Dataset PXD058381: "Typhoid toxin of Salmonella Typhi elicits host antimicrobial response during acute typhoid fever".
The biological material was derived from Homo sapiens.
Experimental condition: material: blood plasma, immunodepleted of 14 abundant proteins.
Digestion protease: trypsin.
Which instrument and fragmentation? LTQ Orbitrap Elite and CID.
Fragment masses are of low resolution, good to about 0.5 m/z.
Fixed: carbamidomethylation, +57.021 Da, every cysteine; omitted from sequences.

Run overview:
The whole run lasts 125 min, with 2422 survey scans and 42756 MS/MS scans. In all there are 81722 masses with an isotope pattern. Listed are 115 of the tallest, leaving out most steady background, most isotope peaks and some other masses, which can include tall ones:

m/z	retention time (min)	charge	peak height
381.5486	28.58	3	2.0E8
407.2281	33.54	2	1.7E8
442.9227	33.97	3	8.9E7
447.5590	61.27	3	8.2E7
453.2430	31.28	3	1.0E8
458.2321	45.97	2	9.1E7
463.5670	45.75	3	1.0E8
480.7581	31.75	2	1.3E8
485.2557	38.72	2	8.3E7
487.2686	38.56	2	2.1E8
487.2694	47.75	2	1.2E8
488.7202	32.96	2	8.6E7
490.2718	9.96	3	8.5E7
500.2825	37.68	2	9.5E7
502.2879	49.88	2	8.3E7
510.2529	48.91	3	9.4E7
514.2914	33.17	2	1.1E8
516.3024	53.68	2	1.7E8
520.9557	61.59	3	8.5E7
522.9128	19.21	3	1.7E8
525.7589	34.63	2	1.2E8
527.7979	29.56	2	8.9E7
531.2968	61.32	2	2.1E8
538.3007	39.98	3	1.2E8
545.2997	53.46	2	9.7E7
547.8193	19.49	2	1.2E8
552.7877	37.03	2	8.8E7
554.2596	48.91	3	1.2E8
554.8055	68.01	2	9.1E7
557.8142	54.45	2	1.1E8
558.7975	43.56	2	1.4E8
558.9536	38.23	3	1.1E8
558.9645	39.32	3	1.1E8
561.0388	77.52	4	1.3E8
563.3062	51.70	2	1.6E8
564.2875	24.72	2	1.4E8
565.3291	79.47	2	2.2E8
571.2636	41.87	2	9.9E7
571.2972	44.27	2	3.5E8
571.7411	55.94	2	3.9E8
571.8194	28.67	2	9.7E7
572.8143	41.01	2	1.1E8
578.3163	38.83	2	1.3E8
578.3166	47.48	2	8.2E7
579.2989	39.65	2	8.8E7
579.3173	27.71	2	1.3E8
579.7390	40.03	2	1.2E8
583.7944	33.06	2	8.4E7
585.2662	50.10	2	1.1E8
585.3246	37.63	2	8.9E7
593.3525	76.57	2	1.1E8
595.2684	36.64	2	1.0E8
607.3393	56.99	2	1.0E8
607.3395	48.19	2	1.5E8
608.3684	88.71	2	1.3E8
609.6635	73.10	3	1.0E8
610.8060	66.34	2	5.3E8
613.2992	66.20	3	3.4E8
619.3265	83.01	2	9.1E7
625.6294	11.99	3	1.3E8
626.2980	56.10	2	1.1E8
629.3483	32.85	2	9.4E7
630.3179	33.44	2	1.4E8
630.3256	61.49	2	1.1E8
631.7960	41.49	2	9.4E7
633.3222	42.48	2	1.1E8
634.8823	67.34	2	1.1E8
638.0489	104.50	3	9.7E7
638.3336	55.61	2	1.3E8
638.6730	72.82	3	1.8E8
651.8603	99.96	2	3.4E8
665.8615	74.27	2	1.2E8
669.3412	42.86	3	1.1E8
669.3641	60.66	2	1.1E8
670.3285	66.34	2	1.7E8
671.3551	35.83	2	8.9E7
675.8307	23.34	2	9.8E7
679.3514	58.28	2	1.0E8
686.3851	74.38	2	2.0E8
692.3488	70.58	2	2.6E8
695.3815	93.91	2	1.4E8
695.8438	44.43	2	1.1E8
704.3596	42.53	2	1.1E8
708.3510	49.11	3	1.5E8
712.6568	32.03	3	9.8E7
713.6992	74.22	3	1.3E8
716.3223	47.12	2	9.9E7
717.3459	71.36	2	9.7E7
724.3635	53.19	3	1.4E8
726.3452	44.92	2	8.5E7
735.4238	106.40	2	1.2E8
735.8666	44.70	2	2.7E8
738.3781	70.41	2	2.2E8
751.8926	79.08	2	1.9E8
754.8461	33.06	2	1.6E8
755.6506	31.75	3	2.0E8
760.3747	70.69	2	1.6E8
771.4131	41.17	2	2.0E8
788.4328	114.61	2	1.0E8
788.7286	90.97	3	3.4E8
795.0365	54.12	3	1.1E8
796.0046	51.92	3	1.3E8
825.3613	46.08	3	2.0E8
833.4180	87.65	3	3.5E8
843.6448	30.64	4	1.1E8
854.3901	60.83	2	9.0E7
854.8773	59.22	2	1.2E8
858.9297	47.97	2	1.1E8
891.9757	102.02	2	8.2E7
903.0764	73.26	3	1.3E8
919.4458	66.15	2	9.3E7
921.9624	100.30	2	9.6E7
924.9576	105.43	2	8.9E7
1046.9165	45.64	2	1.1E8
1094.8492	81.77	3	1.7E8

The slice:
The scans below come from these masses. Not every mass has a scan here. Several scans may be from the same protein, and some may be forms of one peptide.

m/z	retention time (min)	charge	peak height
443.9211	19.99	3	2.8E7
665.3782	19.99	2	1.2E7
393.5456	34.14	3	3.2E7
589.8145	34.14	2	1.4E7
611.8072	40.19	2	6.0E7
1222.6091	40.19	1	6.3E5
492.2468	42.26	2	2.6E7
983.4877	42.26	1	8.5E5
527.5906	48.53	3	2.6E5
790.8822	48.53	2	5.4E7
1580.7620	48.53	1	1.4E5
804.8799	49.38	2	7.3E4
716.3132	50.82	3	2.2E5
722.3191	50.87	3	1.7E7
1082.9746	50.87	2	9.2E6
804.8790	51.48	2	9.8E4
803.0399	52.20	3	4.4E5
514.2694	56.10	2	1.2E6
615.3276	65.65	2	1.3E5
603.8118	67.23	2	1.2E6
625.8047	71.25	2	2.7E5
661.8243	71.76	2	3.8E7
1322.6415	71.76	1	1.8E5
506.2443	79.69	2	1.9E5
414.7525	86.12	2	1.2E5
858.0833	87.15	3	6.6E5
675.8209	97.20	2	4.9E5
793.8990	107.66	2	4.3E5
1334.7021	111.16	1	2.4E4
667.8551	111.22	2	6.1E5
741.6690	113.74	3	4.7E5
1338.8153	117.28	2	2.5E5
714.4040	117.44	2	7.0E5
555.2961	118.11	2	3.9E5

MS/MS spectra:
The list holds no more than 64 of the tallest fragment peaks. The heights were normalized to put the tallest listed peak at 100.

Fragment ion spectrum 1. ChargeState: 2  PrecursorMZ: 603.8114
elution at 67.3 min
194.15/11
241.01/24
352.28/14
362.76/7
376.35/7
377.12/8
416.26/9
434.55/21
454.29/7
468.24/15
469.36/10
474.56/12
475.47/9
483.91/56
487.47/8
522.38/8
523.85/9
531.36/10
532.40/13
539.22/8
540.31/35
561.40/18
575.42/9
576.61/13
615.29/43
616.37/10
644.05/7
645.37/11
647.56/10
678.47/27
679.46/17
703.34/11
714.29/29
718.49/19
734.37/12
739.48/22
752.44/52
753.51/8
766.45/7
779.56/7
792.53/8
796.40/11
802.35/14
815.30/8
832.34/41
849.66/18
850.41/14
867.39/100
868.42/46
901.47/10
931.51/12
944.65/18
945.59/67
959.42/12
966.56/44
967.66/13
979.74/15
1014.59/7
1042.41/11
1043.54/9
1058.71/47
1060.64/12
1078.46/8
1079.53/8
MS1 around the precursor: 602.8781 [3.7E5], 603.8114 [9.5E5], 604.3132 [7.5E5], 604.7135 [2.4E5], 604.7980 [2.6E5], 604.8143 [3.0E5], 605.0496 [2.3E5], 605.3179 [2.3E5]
Identified fragments:
- y7, 867.39
- y8^2+, 483.91
- y6, 752.44
- y7 isotope, 868.42
- y8, 966.56
- y5, 615.29
- y9^2+, 540.31
- b2, 241.01
- b6, 739.48
- y7^2+, 434.55
- y4, 468.24
- y7-17, 850.41
- y8 isotope, 967.66
- b8, 959.42
- y6-18, 734.37
- b9, 1060.64
- b9-18, 1042.41
- b7, 796.40
- y5 isotope, 616.37
- b9-18 isotope, 1043.54
- y6 isotope, 753.51
What it could be:
1. [+27.9949]-VLVDHFGYTK, 0.70
2. other, 0.30
Source protein: Apolipoprotein B-100 (APOB, P04114), if the peptide is right

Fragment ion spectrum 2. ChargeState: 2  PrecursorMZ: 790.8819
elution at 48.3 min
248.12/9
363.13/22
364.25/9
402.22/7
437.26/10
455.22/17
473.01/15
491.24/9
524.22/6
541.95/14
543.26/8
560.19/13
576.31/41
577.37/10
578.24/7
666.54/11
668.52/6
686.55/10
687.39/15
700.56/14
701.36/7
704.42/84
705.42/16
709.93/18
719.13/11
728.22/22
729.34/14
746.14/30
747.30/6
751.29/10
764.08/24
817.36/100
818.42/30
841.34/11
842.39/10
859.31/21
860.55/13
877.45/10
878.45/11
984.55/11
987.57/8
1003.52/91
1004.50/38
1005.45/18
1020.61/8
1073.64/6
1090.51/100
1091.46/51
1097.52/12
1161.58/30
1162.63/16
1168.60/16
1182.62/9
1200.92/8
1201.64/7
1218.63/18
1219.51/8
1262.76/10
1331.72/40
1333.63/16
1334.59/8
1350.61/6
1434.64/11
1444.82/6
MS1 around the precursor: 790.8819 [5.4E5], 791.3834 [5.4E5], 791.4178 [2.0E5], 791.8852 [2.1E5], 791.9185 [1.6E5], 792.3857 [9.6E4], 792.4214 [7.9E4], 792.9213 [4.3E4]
Identified fragments:
- y9, 1090.51
- y7, 817.36
- y8, 1003.52
- y6, 704.42
- y9 isotope, 1091.46
- y5, 576.31
- y8 isotope, 1004.50
- y10, 1161.58
- y7 isotope, 818.42
- y3, 363.13
- b9-18, 859.31
- b12, 1218.63
- y10 isotope, 1162.63
- y6 isotope, 705.42
- b13, 1333.63
- y6-17, 687.39
- b7-18, 560.19
- y13^2+, 719.13
- b14, 1434.64
- y11, 1262.76
- y5 isotope, 577.37
- b9, 877.45
- y2, 248.12
- b6, 491.24
- b12 isotope, 1219.51
- b10-18, 987.57
- b13 isotope, 1334.59
- b12-17, 1201.64
- b7, 578.24
- b5-18, 402.22
- y9-17, 1073.64
What it could be:
1. SGSSTASWIQNVDTK, 0.99
Source protein: Apolipoprotein B-100 (APOB, P04114)

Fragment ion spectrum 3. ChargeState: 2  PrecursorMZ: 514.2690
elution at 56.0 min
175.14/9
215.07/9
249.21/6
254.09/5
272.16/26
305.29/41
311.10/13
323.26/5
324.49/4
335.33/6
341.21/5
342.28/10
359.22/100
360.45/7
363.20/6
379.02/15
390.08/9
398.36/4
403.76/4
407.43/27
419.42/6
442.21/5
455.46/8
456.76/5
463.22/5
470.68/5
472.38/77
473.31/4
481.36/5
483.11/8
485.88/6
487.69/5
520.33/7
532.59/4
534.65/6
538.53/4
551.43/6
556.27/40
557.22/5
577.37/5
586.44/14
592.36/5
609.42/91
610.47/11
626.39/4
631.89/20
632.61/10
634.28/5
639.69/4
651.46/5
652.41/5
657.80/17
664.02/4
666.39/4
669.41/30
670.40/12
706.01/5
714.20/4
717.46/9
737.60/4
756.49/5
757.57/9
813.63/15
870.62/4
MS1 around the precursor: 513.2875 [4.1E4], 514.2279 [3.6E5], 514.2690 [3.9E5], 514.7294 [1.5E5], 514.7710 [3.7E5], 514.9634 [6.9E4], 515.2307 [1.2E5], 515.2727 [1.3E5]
Identified fragments:
- y3, 359.22
- y5, 609.42
- y4, 472.38
- y5^2+, 305.29
- b5, 556.27
- b6, 669.41
- y7^2+, 407.43
- b3, 272.16
- y6^2+, 379.02
- b6 isotope, 670.40
- y5 isotope, 610.47
- y3-17, 342.28
- b2, 215.07
- y1, 175.14
- b5 isotope, 557.22
- y8^2+, 456.76
- y5-17, 592.36
- b3-18, 254.09
- y3-18, 341.21
- b6-18, 651.46
- y6, 756.49
- y4 isotope, 473.31
What it could be:
1. [+27.9949]-SVGFHLPSR, 0.80
2. S[+27.9949]VGFHLPSR, 0.05
Source protein: Apolipoprotein B-100 (APOB, P04114)

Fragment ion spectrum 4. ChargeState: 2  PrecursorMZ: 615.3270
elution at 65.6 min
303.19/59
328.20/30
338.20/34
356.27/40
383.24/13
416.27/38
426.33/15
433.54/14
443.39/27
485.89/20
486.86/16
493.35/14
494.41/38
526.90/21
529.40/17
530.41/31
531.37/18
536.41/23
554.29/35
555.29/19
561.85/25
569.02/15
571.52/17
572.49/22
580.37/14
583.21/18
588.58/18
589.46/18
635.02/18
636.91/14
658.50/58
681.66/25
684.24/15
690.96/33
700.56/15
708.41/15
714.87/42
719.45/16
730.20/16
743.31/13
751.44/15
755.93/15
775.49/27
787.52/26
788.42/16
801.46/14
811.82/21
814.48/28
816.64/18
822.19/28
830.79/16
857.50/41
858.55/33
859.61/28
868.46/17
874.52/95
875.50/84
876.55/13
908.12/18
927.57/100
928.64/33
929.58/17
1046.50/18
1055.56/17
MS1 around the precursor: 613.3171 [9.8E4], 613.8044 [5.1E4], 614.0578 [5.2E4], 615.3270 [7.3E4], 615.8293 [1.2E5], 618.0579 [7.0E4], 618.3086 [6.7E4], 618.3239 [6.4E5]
Identified fragments:
- b8, 927.57
- y7, 874.52
- y2, 303.19
- y5, 658.50
- b3, 356.27
- y3, 416.27
- y8^2+, 494.41
- b3-18, 338.20
- b8 isotope, 928.64
- y4, 530.41
- b7, 814.48
- b4, 443.39
- y6, 787.52
- b5, 572.49
- b9, 1055.56
- y6 isotope, 788.42
- b6, 700.56
What it could be:
1. [+27.9949]-LTISEQNIQR, 0.90
Source protein: Apolipoprotein B-100 (APOB, P04114)

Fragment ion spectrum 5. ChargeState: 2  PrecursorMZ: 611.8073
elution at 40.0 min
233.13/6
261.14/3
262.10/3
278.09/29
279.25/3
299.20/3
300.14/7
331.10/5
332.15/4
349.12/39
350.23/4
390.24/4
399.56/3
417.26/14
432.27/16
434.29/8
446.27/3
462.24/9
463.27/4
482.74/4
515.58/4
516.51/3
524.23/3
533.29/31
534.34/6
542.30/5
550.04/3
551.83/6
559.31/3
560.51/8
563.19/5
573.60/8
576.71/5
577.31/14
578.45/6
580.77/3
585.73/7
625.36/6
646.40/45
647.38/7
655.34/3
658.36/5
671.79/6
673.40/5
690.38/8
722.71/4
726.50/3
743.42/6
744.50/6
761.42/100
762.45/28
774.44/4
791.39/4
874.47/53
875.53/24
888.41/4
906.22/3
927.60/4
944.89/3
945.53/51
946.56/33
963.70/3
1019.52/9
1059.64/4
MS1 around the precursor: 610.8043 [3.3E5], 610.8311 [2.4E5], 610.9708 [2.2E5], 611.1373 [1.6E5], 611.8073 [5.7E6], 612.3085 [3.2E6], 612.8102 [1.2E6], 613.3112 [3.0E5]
Identified fragments:
- y7, 761.42
- y8, 874.47
- y9, 945.53
- y6, 646.40
- b3, 349.12
- y9 isotope, 946.56
- y5, 533.29
- b2, 278.09
- y7 isotope, 762.45
- y8 isotope, 875.53
- y4, 432.27
- b5, 577.31
- b9, 1019.52
- b4, 462.24
- b6, 690.38
- a4, 434.29
- y6 isotope, 647.38
- b5 isotope, 578.45
- y5 isotope, 534.34
- y7-18, 743.42
- b3-18, 331.10
- b6-17, 673.40
- b7-17, 774.44
- b7, 791.39
- b3 isotope, 350.23
- y9-18, 927.60
- b8-17, 888.41
- b5-18, 559.31
- b2-17, 261.14
What it could be:
1. YNALDLTNNGK, 0.99
Source protein: Apolipoprotein B-100 (APOB, P04114)

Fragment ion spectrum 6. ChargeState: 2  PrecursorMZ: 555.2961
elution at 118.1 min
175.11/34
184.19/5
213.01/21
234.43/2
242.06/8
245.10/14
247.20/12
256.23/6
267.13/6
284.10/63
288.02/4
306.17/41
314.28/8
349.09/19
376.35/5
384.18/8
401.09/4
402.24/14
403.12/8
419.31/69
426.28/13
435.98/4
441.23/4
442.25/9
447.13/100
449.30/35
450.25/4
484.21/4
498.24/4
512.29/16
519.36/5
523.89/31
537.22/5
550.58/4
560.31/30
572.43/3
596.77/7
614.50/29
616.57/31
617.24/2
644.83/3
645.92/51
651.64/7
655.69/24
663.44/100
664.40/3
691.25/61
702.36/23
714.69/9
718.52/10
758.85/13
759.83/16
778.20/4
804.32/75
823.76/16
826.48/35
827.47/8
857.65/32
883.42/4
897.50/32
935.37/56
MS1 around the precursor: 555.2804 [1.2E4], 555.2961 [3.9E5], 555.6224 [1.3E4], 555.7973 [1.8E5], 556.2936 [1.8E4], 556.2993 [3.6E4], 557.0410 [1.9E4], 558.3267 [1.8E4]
Identified fragments:
- y5, 663.44
- b4, 447.13
- b7, 804.32
- y3, 419.31
- b3, 284.10
- b6, 691.25
- b8, 935.37
- y2, 306.17
- y6, 826.48
- y7^2+, 449.30
- y1, 175.11
- y7, 897.50
- b5, 560.31
- b2, 213.01
- y3-17, 402.24
- y6 isotope, 827.47
- a3, 256.23
- y3-18, 401.09
- y2-18, 288.02
- y5 isotope, 664.40
What it could be:
1. [+27.9949]-LAAYLMLMR, 0.90
Source protein: Apolipoprotein B-100 (APOB, P04114)

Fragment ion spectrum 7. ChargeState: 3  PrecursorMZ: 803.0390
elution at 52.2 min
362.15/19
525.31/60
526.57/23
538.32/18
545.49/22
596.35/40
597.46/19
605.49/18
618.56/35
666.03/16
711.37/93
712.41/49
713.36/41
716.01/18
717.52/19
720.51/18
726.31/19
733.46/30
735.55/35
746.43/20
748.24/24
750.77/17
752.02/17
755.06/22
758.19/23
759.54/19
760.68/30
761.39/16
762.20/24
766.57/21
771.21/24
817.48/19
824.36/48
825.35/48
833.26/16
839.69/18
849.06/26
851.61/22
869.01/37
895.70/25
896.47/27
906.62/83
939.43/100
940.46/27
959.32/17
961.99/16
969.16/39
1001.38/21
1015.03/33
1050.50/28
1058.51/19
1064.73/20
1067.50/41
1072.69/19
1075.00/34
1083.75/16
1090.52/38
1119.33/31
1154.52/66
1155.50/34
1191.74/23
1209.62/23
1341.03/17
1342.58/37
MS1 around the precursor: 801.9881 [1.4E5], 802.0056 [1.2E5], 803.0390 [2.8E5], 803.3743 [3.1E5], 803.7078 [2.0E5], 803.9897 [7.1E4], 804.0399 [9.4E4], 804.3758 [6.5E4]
Identified fragments:
- y8, 939.43
- y6, 711.37
- b15^2+, 906.62
- y10, 1154.52
- y4, 525.31
- y6 isotope, 712.41
- y7, 824.36
- y9, 1067.50
- y5, 596.35
- y16^2+, 969.16
- b9, 1090.52
- y10 isotope, 1155.50
- b6, 733.46
- y9-17, 1050.50
- y8 isotope, 940.46
- b14^2+, 849.06
- y15^2+, 895.70
- y3, 362.15
- y5 isotope, 597.46
- y18^2+, 1083.75
What it could be:
1. LKTQFN[+0.9840]NNEYSQDLDAYNTK, 0.55
2. LKTQFNNN[+0.9840]EYSQDLDAYNTK, 0.20
3. LKTQFNN[+0.9840]NEYSQDLDAYNTK, 0.15
Source protein: Apolipoprotein B-100 (APOB, P04114)

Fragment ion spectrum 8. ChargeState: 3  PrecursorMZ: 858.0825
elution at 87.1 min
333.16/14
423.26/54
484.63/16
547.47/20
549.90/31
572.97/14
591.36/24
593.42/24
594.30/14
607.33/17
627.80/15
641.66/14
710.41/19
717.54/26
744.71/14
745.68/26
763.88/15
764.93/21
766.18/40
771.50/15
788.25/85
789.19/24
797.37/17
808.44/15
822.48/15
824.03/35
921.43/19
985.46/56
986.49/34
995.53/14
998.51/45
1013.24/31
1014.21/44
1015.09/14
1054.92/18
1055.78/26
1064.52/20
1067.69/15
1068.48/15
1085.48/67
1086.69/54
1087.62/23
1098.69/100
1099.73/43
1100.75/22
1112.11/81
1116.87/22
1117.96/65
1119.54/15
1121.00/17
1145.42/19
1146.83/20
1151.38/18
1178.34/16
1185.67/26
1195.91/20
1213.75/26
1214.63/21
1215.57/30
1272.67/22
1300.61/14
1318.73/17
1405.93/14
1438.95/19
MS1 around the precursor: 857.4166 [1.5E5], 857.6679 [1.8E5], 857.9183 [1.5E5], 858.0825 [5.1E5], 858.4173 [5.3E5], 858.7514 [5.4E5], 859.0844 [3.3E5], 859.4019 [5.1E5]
Identified fragments: no ion series assigned
What it could be: no peptide assigned

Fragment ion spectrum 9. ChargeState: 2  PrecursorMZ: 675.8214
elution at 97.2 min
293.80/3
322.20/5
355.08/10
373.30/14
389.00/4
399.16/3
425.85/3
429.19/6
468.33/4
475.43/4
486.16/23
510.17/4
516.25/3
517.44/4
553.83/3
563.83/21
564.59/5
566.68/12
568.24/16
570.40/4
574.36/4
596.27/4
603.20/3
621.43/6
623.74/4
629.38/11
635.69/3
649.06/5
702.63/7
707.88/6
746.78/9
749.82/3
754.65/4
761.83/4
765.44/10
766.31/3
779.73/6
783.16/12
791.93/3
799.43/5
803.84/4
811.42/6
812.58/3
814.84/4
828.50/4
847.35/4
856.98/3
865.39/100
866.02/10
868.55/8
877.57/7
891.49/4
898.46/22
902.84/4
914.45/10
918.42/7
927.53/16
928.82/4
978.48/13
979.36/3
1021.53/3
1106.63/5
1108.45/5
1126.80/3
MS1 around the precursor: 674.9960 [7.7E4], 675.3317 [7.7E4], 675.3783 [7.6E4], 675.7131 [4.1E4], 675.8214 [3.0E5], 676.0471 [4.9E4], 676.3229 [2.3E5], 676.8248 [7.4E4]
Identified fragments:
- y7, 865.39
- b4, 486.16
- y4, 568.24
- b3, 373.30
- y8, 978.48
- b3-18, 355.08
- b7-18, 765.44
- b8, 914.45
- y9, 1106.63
- y2, 322.20
- y7-18, 847.35
- b4-18, 468.33
- y8 isotope, 979.36
What it could be:
1. [+27.9949]-ESQLPTVMDFR, 0.80
2. ES[+27.9949]QLPTVMDFR, 0.05
Source protein: Apolipoprotein B-100 (APOB, P04114)

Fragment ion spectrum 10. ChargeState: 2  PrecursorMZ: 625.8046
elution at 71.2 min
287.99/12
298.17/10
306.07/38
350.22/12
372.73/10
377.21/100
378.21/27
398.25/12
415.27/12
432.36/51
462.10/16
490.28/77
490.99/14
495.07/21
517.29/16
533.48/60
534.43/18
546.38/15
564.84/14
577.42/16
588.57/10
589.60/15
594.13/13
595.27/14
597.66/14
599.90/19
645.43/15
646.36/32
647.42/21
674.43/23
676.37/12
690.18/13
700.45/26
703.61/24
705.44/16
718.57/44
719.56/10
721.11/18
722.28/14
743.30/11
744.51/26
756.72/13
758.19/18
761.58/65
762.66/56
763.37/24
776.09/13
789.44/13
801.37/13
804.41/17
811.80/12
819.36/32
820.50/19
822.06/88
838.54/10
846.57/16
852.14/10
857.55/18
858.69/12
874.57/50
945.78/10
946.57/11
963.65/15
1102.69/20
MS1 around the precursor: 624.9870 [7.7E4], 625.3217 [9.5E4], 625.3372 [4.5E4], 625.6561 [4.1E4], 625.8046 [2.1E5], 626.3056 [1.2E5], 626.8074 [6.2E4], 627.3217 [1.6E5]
Compared with scan 5, this peptide measures about 27.99 Da heavier. The peaks in common include scan 5's y4, y5, y6, y7, y8 and y9. Shifted by that mass: scan 5's b2 to 306.07, b3 to 377.21, b4 to 490.28, b6 to 718.57, b7 to 819.36.
Identified fragments:
- b3, 377.21
- b4, 490.28
- y7, 761.58
- y5, 533.48
- y4, 432.36
- y8, 874.57
- b6, 718.57
- b2, 306.07
- b7, 819.36
- y6, 646.36
- b3 isotope, 378.21
- b6-18, 700.45
- b7 isotope, 820.50
- y8-17, 857.55
- y5 isotope, 534.43
- b7-18, 801.37
- y8-17 isotope, 858.69
- y4-17, 415.27
- y9, 945.78
- b6 isotope, 719.56
What it could be:
1. [+27.9949]-YNALDLTNNGK, 0.90
Source protein: Apolipoprotein B-100 (APOB, P04114)

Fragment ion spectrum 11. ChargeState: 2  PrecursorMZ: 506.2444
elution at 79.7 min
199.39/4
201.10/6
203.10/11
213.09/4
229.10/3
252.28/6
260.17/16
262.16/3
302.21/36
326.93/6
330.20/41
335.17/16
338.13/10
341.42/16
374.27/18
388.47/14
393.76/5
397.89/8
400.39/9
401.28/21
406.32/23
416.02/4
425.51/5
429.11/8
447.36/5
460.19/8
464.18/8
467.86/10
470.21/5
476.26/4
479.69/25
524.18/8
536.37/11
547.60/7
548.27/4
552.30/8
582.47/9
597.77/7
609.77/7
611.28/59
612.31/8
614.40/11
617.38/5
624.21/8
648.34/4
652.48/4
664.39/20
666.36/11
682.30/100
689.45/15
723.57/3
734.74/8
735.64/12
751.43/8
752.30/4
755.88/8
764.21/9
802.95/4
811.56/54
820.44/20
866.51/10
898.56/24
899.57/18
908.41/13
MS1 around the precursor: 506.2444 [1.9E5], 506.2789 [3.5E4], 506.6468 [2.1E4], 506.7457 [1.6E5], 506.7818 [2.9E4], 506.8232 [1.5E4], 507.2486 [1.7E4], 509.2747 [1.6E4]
Identified fragments:
- y6, 682.30
- y5, 611.28
- b3, 330.20
- a3, 302.21
- b4, 401.28
- y3, 335.17
- b7, 764.21
- y4, 464.18
- y5 isotope, 612.31
- b5, 548.27
What it could be:
1. [+27.9949]-MGLAFESTK, 0.85
2. other, 0.15
Source protein: Apolipoprotein B-100 (APOB, P04114)

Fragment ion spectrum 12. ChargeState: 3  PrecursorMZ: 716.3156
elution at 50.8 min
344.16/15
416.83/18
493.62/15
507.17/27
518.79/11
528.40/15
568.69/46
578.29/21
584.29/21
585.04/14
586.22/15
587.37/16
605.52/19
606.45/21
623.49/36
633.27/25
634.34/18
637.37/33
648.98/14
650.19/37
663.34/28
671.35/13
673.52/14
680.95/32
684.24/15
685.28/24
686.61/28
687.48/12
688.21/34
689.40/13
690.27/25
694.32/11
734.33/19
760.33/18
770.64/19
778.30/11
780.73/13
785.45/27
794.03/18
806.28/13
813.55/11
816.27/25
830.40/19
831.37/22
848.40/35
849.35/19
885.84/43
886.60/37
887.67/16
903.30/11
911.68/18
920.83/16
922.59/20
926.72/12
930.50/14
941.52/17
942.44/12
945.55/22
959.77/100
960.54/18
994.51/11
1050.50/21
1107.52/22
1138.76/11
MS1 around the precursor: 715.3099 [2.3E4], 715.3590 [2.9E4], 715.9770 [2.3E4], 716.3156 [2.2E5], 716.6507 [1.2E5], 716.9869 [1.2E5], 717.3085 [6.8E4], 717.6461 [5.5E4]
Identified fragments:
- y16^2+ or b16^2+, 959.77
- y10^2+, 568.69
- y15^2+, 885.84
- y11^2+, 650.19
- b7, 848.40
- b13^2+, 785.45
- y4, 507.17
- b7-17, 831.37
- y5, 578.29
- b7 isotope, 849.35
- b7-18, 830.40
- y3, 344.16
- y7, 806.28
- b11^2+, 671.35
What it could be:
1. TQFNNNEYSQDLDAYNT[-18.0106]K, 0.85
2. other, 0.15
Source protein: Apolipoprotein B-100 (APOB, P04114)

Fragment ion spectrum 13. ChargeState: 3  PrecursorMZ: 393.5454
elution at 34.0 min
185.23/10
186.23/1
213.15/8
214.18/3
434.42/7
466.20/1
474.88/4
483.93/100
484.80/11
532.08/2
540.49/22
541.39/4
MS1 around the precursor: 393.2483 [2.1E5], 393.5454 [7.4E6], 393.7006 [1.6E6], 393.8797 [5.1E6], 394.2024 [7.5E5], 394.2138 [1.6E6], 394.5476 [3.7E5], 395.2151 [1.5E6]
Identified fragments:
- y8^2+, 483.93
- y9^2+, 540.49
- a2, 185.23
- b2, 213.15
- y7^2+, 434.42
- y8-18^2+, 474.88
What it could be:
1. VLVDHFGYTK, 0.90
Source protein: Apolipoprotein B-100 (APOB, P04114)

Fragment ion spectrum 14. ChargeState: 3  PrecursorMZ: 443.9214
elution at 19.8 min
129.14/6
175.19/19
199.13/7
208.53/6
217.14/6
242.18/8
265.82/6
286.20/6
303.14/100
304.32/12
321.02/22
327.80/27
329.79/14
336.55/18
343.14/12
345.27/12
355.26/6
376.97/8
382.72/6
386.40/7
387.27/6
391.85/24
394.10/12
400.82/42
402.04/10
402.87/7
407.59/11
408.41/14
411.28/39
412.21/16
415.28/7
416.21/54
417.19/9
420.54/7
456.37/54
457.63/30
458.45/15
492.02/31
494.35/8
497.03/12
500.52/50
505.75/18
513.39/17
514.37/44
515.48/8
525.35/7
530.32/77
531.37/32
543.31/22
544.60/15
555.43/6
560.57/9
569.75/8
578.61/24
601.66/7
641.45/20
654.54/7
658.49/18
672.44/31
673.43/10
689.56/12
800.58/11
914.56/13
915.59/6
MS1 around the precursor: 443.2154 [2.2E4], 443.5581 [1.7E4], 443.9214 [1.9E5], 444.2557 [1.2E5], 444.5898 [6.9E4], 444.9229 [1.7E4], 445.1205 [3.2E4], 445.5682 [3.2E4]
Relative to scan 4, the neutral mass is about 100.10 Da heavier. Shared peaks include that scan's y2, y3, y4, y5 and y8^2+. Shifted by that mass: that scan's b3 to 456.37 (b4 here), b4 to 543.31 (b5 here), b5 to 672.44 (b6 here), b6 to 800.58 (b7 here), b7 to 914.56 (b8 here).
Identified fragments:
- y2, 303.14
- y4, 530.32
- b4, 456.37
- y3, 416.21
- b9^2+, 514.37
- b7^2+, 400.82
- y4 isotope, 531.37
- b6, 672.44
- b8^2+, 457.63
- b6-18^2+, 327.80
- b10^2+, 578.61
- b7-18^2+, 391.85
- b5, 543.31
- y1, 175.19
- y5, 658.49
- y4-17, 513.39
- y5^2+, 329.79
- b8, 914.56
- y6^2+, 394.10
- b3, 343.14
- b7, 800.58
- b6 isotope, 673.43
- y3 isotope, 417.19
- y8^2+, 494.35
- b2, 242.18
- b5-18, 525.35
- y10^2+, 601.66
- y2-17, 286.20
- b8 isotope, 915.59
- y4^2+, 265.82
What it could be:
1. KLTISEQNIQR, 0.99
Source protein: Apolipoprotein B-100 (APOB, P04114)

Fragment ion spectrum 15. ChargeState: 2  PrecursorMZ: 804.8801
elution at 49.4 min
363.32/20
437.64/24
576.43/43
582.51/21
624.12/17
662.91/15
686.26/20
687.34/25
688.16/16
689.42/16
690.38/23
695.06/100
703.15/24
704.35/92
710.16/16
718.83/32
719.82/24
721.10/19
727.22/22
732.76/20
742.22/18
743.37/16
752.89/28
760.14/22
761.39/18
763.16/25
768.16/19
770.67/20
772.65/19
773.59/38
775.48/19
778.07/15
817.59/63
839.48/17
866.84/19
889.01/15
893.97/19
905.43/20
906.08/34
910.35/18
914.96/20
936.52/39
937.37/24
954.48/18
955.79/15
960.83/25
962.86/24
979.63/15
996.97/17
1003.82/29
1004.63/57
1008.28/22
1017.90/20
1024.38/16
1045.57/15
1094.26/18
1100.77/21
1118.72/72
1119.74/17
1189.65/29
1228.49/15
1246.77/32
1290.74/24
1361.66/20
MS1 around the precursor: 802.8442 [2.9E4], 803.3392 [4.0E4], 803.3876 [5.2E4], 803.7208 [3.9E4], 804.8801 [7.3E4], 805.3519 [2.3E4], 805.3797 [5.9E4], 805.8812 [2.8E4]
Against scan 2, the neutral mass is about 28.00 Da heavier. The peaks in common include scan 2's y3, y5, y6, y7 and y8. Moved by the same mass: scan 2's b9 to 905.43, b12 to 1246.77, b13 to 1361.66, y9 to 1118.72, y10 to 1189.65.
Identified fragments:
- y6, 704.35
- y9, 1118.72
- y7, 817.59
- y5, 576.43
- b12, 1246.77
- y10, 1189.65
- y8, 1003.82
- y11, 1290.74
- b9, 905.43
- y3, 363.32
- b13, 1361.66
- y9 isotope, 1119.74
- y12^2+, 689.42
What it could be:
1. SGSSTAS[+27.9949]WIQNVDTK, 0.90
Source protein: Apolipoprotein B-100 (APOB, P04114)

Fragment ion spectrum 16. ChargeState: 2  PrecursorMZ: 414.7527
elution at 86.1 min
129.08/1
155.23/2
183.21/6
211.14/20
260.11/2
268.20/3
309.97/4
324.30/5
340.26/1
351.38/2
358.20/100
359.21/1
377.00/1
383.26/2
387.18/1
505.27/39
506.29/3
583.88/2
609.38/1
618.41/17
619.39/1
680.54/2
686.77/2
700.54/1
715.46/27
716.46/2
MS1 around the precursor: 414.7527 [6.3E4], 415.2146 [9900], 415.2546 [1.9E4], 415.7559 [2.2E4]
Identified fragments:
- y7^2+, 358.20
- y5, 505.27
- y7, 715.46
- b2, 211.14
- y6, 618.41
- a2, 183.21
- b3, 324.30
- y6^2+, 309.97
- y5 isotope, 506.29
- y7 isotope, 716.46
- y6 isotope, 619.39
What it could be:
1. IPLPFGGK, 0.75
2. other, 0.25
Source protein: Apolipoprotein B-100 (APOB, P04114), if the peptide is right

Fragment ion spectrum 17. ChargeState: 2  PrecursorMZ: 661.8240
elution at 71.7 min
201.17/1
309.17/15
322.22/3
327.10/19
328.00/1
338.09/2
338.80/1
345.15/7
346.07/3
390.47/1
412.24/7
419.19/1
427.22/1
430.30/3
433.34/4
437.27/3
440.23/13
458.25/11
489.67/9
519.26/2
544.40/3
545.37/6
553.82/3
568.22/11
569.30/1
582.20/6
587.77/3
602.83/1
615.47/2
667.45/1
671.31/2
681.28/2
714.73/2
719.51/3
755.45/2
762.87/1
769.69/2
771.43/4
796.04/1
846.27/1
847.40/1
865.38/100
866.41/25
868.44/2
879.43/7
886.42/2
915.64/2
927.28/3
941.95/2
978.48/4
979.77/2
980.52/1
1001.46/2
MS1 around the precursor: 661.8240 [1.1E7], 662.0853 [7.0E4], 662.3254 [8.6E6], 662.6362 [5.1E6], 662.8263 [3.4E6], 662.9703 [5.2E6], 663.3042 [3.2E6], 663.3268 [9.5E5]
Identified fragments:
- y7, 865.38
- y7 isotope, 866.41
- b3-18, 327.10
- b4-18, 440.23
- b4, 458.25
- y4, 568.22
- y8^2+, 489.67
- b3, 345.15
- y8, 978.48
- y7^2+, 433.34
- y3, 437.27
- y2, 322.22
- y9^2+, 553.82
- a4, 430.30
- b9, 1001.46
- b7, 755.45
- y4 isotope, 569.30
What it could be:
1. ESQLPTVMDFR, 0.99
Source protein: Apolipoprotein B-100 (APOB, P04114)

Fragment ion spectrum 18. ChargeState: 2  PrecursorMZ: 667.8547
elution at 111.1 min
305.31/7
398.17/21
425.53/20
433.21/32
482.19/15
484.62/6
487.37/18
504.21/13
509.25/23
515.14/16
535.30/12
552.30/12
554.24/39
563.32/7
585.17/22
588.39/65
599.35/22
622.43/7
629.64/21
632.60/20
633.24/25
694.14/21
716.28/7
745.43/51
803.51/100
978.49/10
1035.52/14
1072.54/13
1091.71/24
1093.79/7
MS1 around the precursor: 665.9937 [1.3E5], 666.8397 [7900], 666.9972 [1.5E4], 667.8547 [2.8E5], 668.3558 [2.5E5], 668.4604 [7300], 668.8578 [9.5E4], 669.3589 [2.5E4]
Identified fragments:
- y7, 803.51
- y5-17, 588.39
- b3, 433.21
- b9, 1091.71
- a4, 504.21
- b8, 978.49
- b2, 305.31
What it could be:
1. [+27.9949]-EFQVPTFTIPK, 0.85
2. other, 0.15
Source protein: Apolipoprotein B-100 (APOB, P04114)

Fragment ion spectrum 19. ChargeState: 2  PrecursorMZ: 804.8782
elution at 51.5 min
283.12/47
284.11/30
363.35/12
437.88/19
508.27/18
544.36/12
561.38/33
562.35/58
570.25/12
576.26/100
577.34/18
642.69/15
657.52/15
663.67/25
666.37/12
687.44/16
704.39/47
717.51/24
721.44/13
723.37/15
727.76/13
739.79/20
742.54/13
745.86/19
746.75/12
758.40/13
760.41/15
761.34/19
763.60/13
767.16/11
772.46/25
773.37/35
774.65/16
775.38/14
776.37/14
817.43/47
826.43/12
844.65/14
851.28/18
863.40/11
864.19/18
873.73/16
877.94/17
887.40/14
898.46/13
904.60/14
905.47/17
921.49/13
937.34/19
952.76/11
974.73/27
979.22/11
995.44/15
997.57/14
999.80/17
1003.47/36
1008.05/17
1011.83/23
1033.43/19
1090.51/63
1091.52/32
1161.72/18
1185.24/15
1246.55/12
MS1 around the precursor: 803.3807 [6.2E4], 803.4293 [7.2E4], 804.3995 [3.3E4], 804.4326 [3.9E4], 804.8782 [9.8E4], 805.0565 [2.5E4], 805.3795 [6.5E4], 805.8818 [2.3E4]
Identified fragments:
- y5, 576.26
- y9, 1090.51
- y7, 817.43
- y6, 704.39
- y8, 1003.47
- y9 isotope, 1091.52
- y14^2+, 761.34
- b10, 1033.43
- y5 isotope, 577.34
- b9, 905.47
- b9-18, 887.40
- b12, 1246.55
What it could be:
1. SGS[+27.9949]STASWIQNVDTK, 0.25
2. SGSS[+27.9949]TASWIQNVDTK, 0.25
3. [+27.9949]-SGSSTASWIQNVDTK, 0.20
4. S[+27.9949]GSSTASWIQNVDTK, 0.10
5. other, 0.20
Source protein: Apolipoprotein B-100 (APOB, P04114), if the peptide is right

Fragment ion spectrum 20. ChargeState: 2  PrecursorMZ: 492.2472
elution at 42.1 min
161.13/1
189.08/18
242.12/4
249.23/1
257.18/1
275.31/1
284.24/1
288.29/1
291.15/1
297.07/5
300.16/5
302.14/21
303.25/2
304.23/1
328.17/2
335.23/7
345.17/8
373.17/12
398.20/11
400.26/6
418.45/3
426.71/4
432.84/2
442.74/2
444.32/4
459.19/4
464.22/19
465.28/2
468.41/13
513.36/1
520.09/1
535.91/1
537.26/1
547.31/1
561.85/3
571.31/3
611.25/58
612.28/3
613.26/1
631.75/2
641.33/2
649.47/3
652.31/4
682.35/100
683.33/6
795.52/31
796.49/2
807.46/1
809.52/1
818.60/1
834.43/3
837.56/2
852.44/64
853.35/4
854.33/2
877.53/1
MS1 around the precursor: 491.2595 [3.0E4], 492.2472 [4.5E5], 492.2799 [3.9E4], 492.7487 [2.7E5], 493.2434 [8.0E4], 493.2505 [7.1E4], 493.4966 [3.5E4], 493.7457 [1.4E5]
Against scan 11, this peptide measures about 27.99 Da lighter. Recurring here: scan 11's y3, y4, y5 and y6. Shifted by that mass: that scan's b3 to 302.14, b4 to 373.17.
Identified fragments:
- y6, 682.35
- y8, 852.44
- y5, 611.25
- y7, 795.52
- b3, 302.14
- y4, 464.22
- b2, 189.08
- b4, 373.17
- y7^2+, 398.20
- a4, 345.17
- y3, 335.23
- y6 isotope, 683.33
- y8^2+, 426.71
- y8 isotope, 853.35
- y5 isotope, 612.28
- y8-18, 834.43
- y4 isotope, 465.28
- y7 isotope, 796.49
What it could be:
1. MGLAFESTK, 0.99
Source protein: Apolipoprotein B-100 (APOB, P04114)

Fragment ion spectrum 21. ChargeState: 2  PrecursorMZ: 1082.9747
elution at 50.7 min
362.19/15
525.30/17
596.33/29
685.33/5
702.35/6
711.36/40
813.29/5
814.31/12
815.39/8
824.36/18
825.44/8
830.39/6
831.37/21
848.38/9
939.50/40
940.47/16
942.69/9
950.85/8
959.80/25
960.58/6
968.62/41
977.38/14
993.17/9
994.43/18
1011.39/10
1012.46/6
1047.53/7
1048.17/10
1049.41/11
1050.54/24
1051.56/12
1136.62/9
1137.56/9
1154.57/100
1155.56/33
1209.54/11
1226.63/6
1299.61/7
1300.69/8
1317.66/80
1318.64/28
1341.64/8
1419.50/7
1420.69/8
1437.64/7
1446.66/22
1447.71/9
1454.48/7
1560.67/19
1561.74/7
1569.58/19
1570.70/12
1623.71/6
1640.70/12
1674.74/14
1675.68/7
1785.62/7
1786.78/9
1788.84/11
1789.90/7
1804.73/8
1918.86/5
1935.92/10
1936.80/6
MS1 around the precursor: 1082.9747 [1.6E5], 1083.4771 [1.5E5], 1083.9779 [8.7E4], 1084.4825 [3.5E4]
Relative to scan 12, the neutral mass is about 18.01 Da heavier. The peaks in common include that scan's b7. Moved by the same mass: that scan's y3 to 362.19, y4 to 525.30, y5 to 596.33, y7 to 824.36.
Identified fragments:
- y10, 1154.57
- y11, 1317.66
- y16^2+, 968.62
- y6, 711.36
- y8, 939.50
- y10 isotope, 1155.56
- y5, 596.33
- y11 isotope, 1318.64
- y9-17, 1050.54
- y12, 1446.66
- b7-17, 831.37
- y13, 1560.67
- b13, 1569.58
- b8-17, 994.43
- y7, 824.36
- y4, 525.30
- y8 isotope, 940.47
- y3, 362.19
- y14, 1674.74
- b14, 1640.70
- b13 isotope, 1570.70
- y9-17 isotope, 1051.56
- y9-18, 1049.41
- y15, 1788.84
- b10-17, 1209.54
- y16, 1935.92
- b8, 1011.39
- y10-17, 1137.56
- b7, 848.38
- y10-18, 1136.62
- y12 isotope, 1447.71
- b15-17, 1786.78
- b11, 1341.64
- y7 isotope, 825.44
- y11-17, 1300.69
- y11-18, 1299.61
- b12-17, 1437.64
- b15-18, 1785.62
- y14 isotope, 1675.68
- y13 isotope, 1561.74
- y15 isotope, 1789.90
- b14-17, 1623.71
- b8 isotope, 1012.46
- b6-17, 702.35
- b10, 1226.63
- y16 isotope, 1936.80
- b7-18, 830.39
- y16-17, 1918.86
What it could be:
1. TQFNNNEYSQDLDAYNTK, 0.99
Source protein: Apolipoprotein B-100 (APOB, P04114)

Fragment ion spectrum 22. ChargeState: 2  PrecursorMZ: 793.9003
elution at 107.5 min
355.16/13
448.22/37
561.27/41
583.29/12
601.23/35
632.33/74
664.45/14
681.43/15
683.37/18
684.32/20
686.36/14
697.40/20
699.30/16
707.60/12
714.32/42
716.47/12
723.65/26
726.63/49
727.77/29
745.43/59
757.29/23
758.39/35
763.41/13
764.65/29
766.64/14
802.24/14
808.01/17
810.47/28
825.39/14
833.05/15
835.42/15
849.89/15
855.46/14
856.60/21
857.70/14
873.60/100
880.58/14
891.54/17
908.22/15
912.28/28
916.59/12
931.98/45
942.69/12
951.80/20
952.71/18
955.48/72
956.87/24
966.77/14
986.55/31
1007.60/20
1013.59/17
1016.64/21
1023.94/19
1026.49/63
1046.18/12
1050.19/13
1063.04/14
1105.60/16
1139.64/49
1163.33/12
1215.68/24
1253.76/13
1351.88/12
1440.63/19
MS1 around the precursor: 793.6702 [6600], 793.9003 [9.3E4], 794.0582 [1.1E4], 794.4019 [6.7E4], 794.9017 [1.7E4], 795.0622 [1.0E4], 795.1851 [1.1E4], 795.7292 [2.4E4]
Identified fragments:
- y8, 873.60
- y6, 632.33
- b8, 955.48
- b9, 1026.49
- y7, 745.43
- b10, 1139.64
- b6, 714.32
- y5, 561.27
- y4, 448.22
- b5, 601.23
- y9, 986.55
- y13^2+, 723.65
- y11, 1215.68
- b6-17, 697.40
- b13, 1440.63
- y8-18, 855.46
- a6, 686.36
- b7-17, 825.39
- b5-18, 583.29
What it could be:
1. [+27.9949]-ITENDIQIALDDAK, 0.85
2. other, 0.15
Source protein: Apolipoprotein B-100 (APOB, P04114)

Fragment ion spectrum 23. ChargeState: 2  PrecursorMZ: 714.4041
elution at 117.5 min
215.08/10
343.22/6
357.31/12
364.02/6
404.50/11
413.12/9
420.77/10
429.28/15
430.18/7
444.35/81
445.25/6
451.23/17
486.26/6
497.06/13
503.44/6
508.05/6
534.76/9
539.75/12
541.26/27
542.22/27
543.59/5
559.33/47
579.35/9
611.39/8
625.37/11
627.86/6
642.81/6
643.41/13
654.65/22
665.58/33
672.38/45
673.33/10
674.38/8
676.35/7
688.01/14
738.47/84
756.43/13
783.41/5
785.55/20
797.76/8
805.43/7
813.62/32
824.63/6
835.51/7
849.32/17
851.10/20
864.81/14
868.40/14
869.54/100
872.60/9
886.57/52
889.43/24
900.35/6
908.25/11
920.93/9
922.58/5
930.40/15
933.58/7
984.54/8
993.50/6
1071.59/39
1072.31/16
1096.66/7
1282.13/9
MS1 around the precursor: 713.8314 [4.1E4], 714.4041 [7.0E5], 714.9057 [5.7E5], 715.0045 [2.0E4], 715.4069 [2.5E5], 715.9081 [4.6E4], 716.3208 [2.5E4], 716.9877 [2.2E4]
Identified fragments:
- b8, 869.54
- b7-18, 738.47
- y4, 444.35
- y8, 886.57
- y5, 559.33
- y6, 672.38
- b10, 1071.59
- b5, 542.22
- y5-18, 541.26
- y7, 785.55
- b4, 429.28
- b6, 643.41
- b7, 756.43
- y3, 357.31
- b6-18, 625.37
- a2, 215.08
- y6 isotope, 673.33
- b9, 984.54
- y10-18, 1096.66
- y4 isotope, 445.25
What it could be:
1. [+27.9949]-TLADLTLLDSPIK, 0.90
Source protein: Apolipoprotein B-100 (APOB, P04114)

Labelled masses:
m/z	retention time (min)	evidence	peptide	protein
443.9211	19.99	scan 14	KLTISEQNIQR	APOB
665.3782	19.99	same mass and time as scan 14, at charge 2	KLTISEQNIQR	APOB
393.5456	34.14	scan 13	VLVDHFGYTK	APOB
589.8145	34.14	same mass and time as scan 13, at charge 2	VLVDHFGYTK	APOB
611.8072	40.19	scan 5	YNALDLTNNGK	APOB
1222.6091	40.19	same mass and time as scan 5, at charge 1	YNALDLTNNGK	APOB
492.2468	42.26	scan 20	MGLAFESTK	APOB
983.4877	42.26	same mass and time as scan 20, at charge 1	MGLAFESTK	APOB
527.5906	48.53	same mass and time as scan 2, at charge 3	SGSSTASWIQNVDTK	APOB
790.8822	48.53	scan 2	SGSSTASWIQNVDTK	APOB
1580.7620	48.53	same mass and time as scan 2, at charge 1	SGSSTASWIQNVDTK	APOB
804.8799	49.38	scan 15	SGSSTAS[+27.9949]WIQNVDTK	APOB
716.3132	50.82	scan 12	TQFNNNEYSQDLDAYNT[-18.0106]K	APOB
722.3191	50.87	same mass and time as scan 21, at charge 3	TQFNNNEYSQDLDAYNTK	APOB
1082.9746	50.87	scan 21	TQFNNNEYSQDLDAYNTK	APOB
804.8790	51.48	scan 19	SGS[+27.9949]STASWIQNVDTK (only a guess)	APOB, if the peptide is right
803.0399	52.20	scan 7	LKTQFN[+0.9840]NNEYSQDLDAYNTK (site uncertain)	APOB
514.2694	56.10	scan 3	[+27.9949]-SVGFHLPSR (site uncertain)	APOB
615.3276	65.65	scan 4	[+27.9949]-LTISEQNIQR	APOB
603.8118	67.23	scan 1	[+27.9949]-VLVDHFGYTK (uncertain)	APOB, if the peptide is right
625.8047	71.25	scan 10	[+27.9949]-YNALDLTNNGK	APOB
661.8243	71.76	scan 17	ESQLPTVMDFR	APOB
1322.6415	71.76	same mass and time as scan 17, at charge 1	ESQLPTVMDFR	APOB
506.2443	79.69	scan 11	[+27.9949]-MGLAFESTK	APOB
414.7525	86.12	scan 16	IPLPFGGK (uncertain)	APOB, if the peptide is right
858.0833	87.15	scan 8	unlabelled	-
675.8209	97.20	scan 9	[+27.9949]-ESQLPTVMDFR (site uncertain)	APOB
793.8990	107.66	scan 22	[+27.9949]-ITENDIQIALDDAK	APOB
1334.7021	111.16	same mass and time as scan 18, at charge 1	[+27.9949]-EFQVPTFTIPK	APOB
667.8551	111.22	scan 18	[+27.9949]-EFQVPTFTIPK	APOB
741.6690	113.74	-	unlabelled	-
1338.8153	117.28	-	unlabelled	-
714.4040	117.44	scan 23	[+27.9949]-TLADLTLLDSPIK	APOB
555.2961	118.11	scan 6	[+27.9949]-LAAYLMLMR	APOB

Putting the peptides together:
- Scans 2, 3, 4, 5, 6, 7, 9, 10, 11, 12, 13, 14, 15, 17, 18, 20, 21, 22 and 23: 14 peptides of Apolipoprotein B-100 (APOB, P04114). These scans cover residues 306-314, 334-344, 559-567, 621-631, 733-742, 1325-1344, 1803-1813, 1983-2002, 2013-2025, 2151-2164 and 2241-2255 of its 4563 residues. Scans 1, 16 and 19 may belong here too.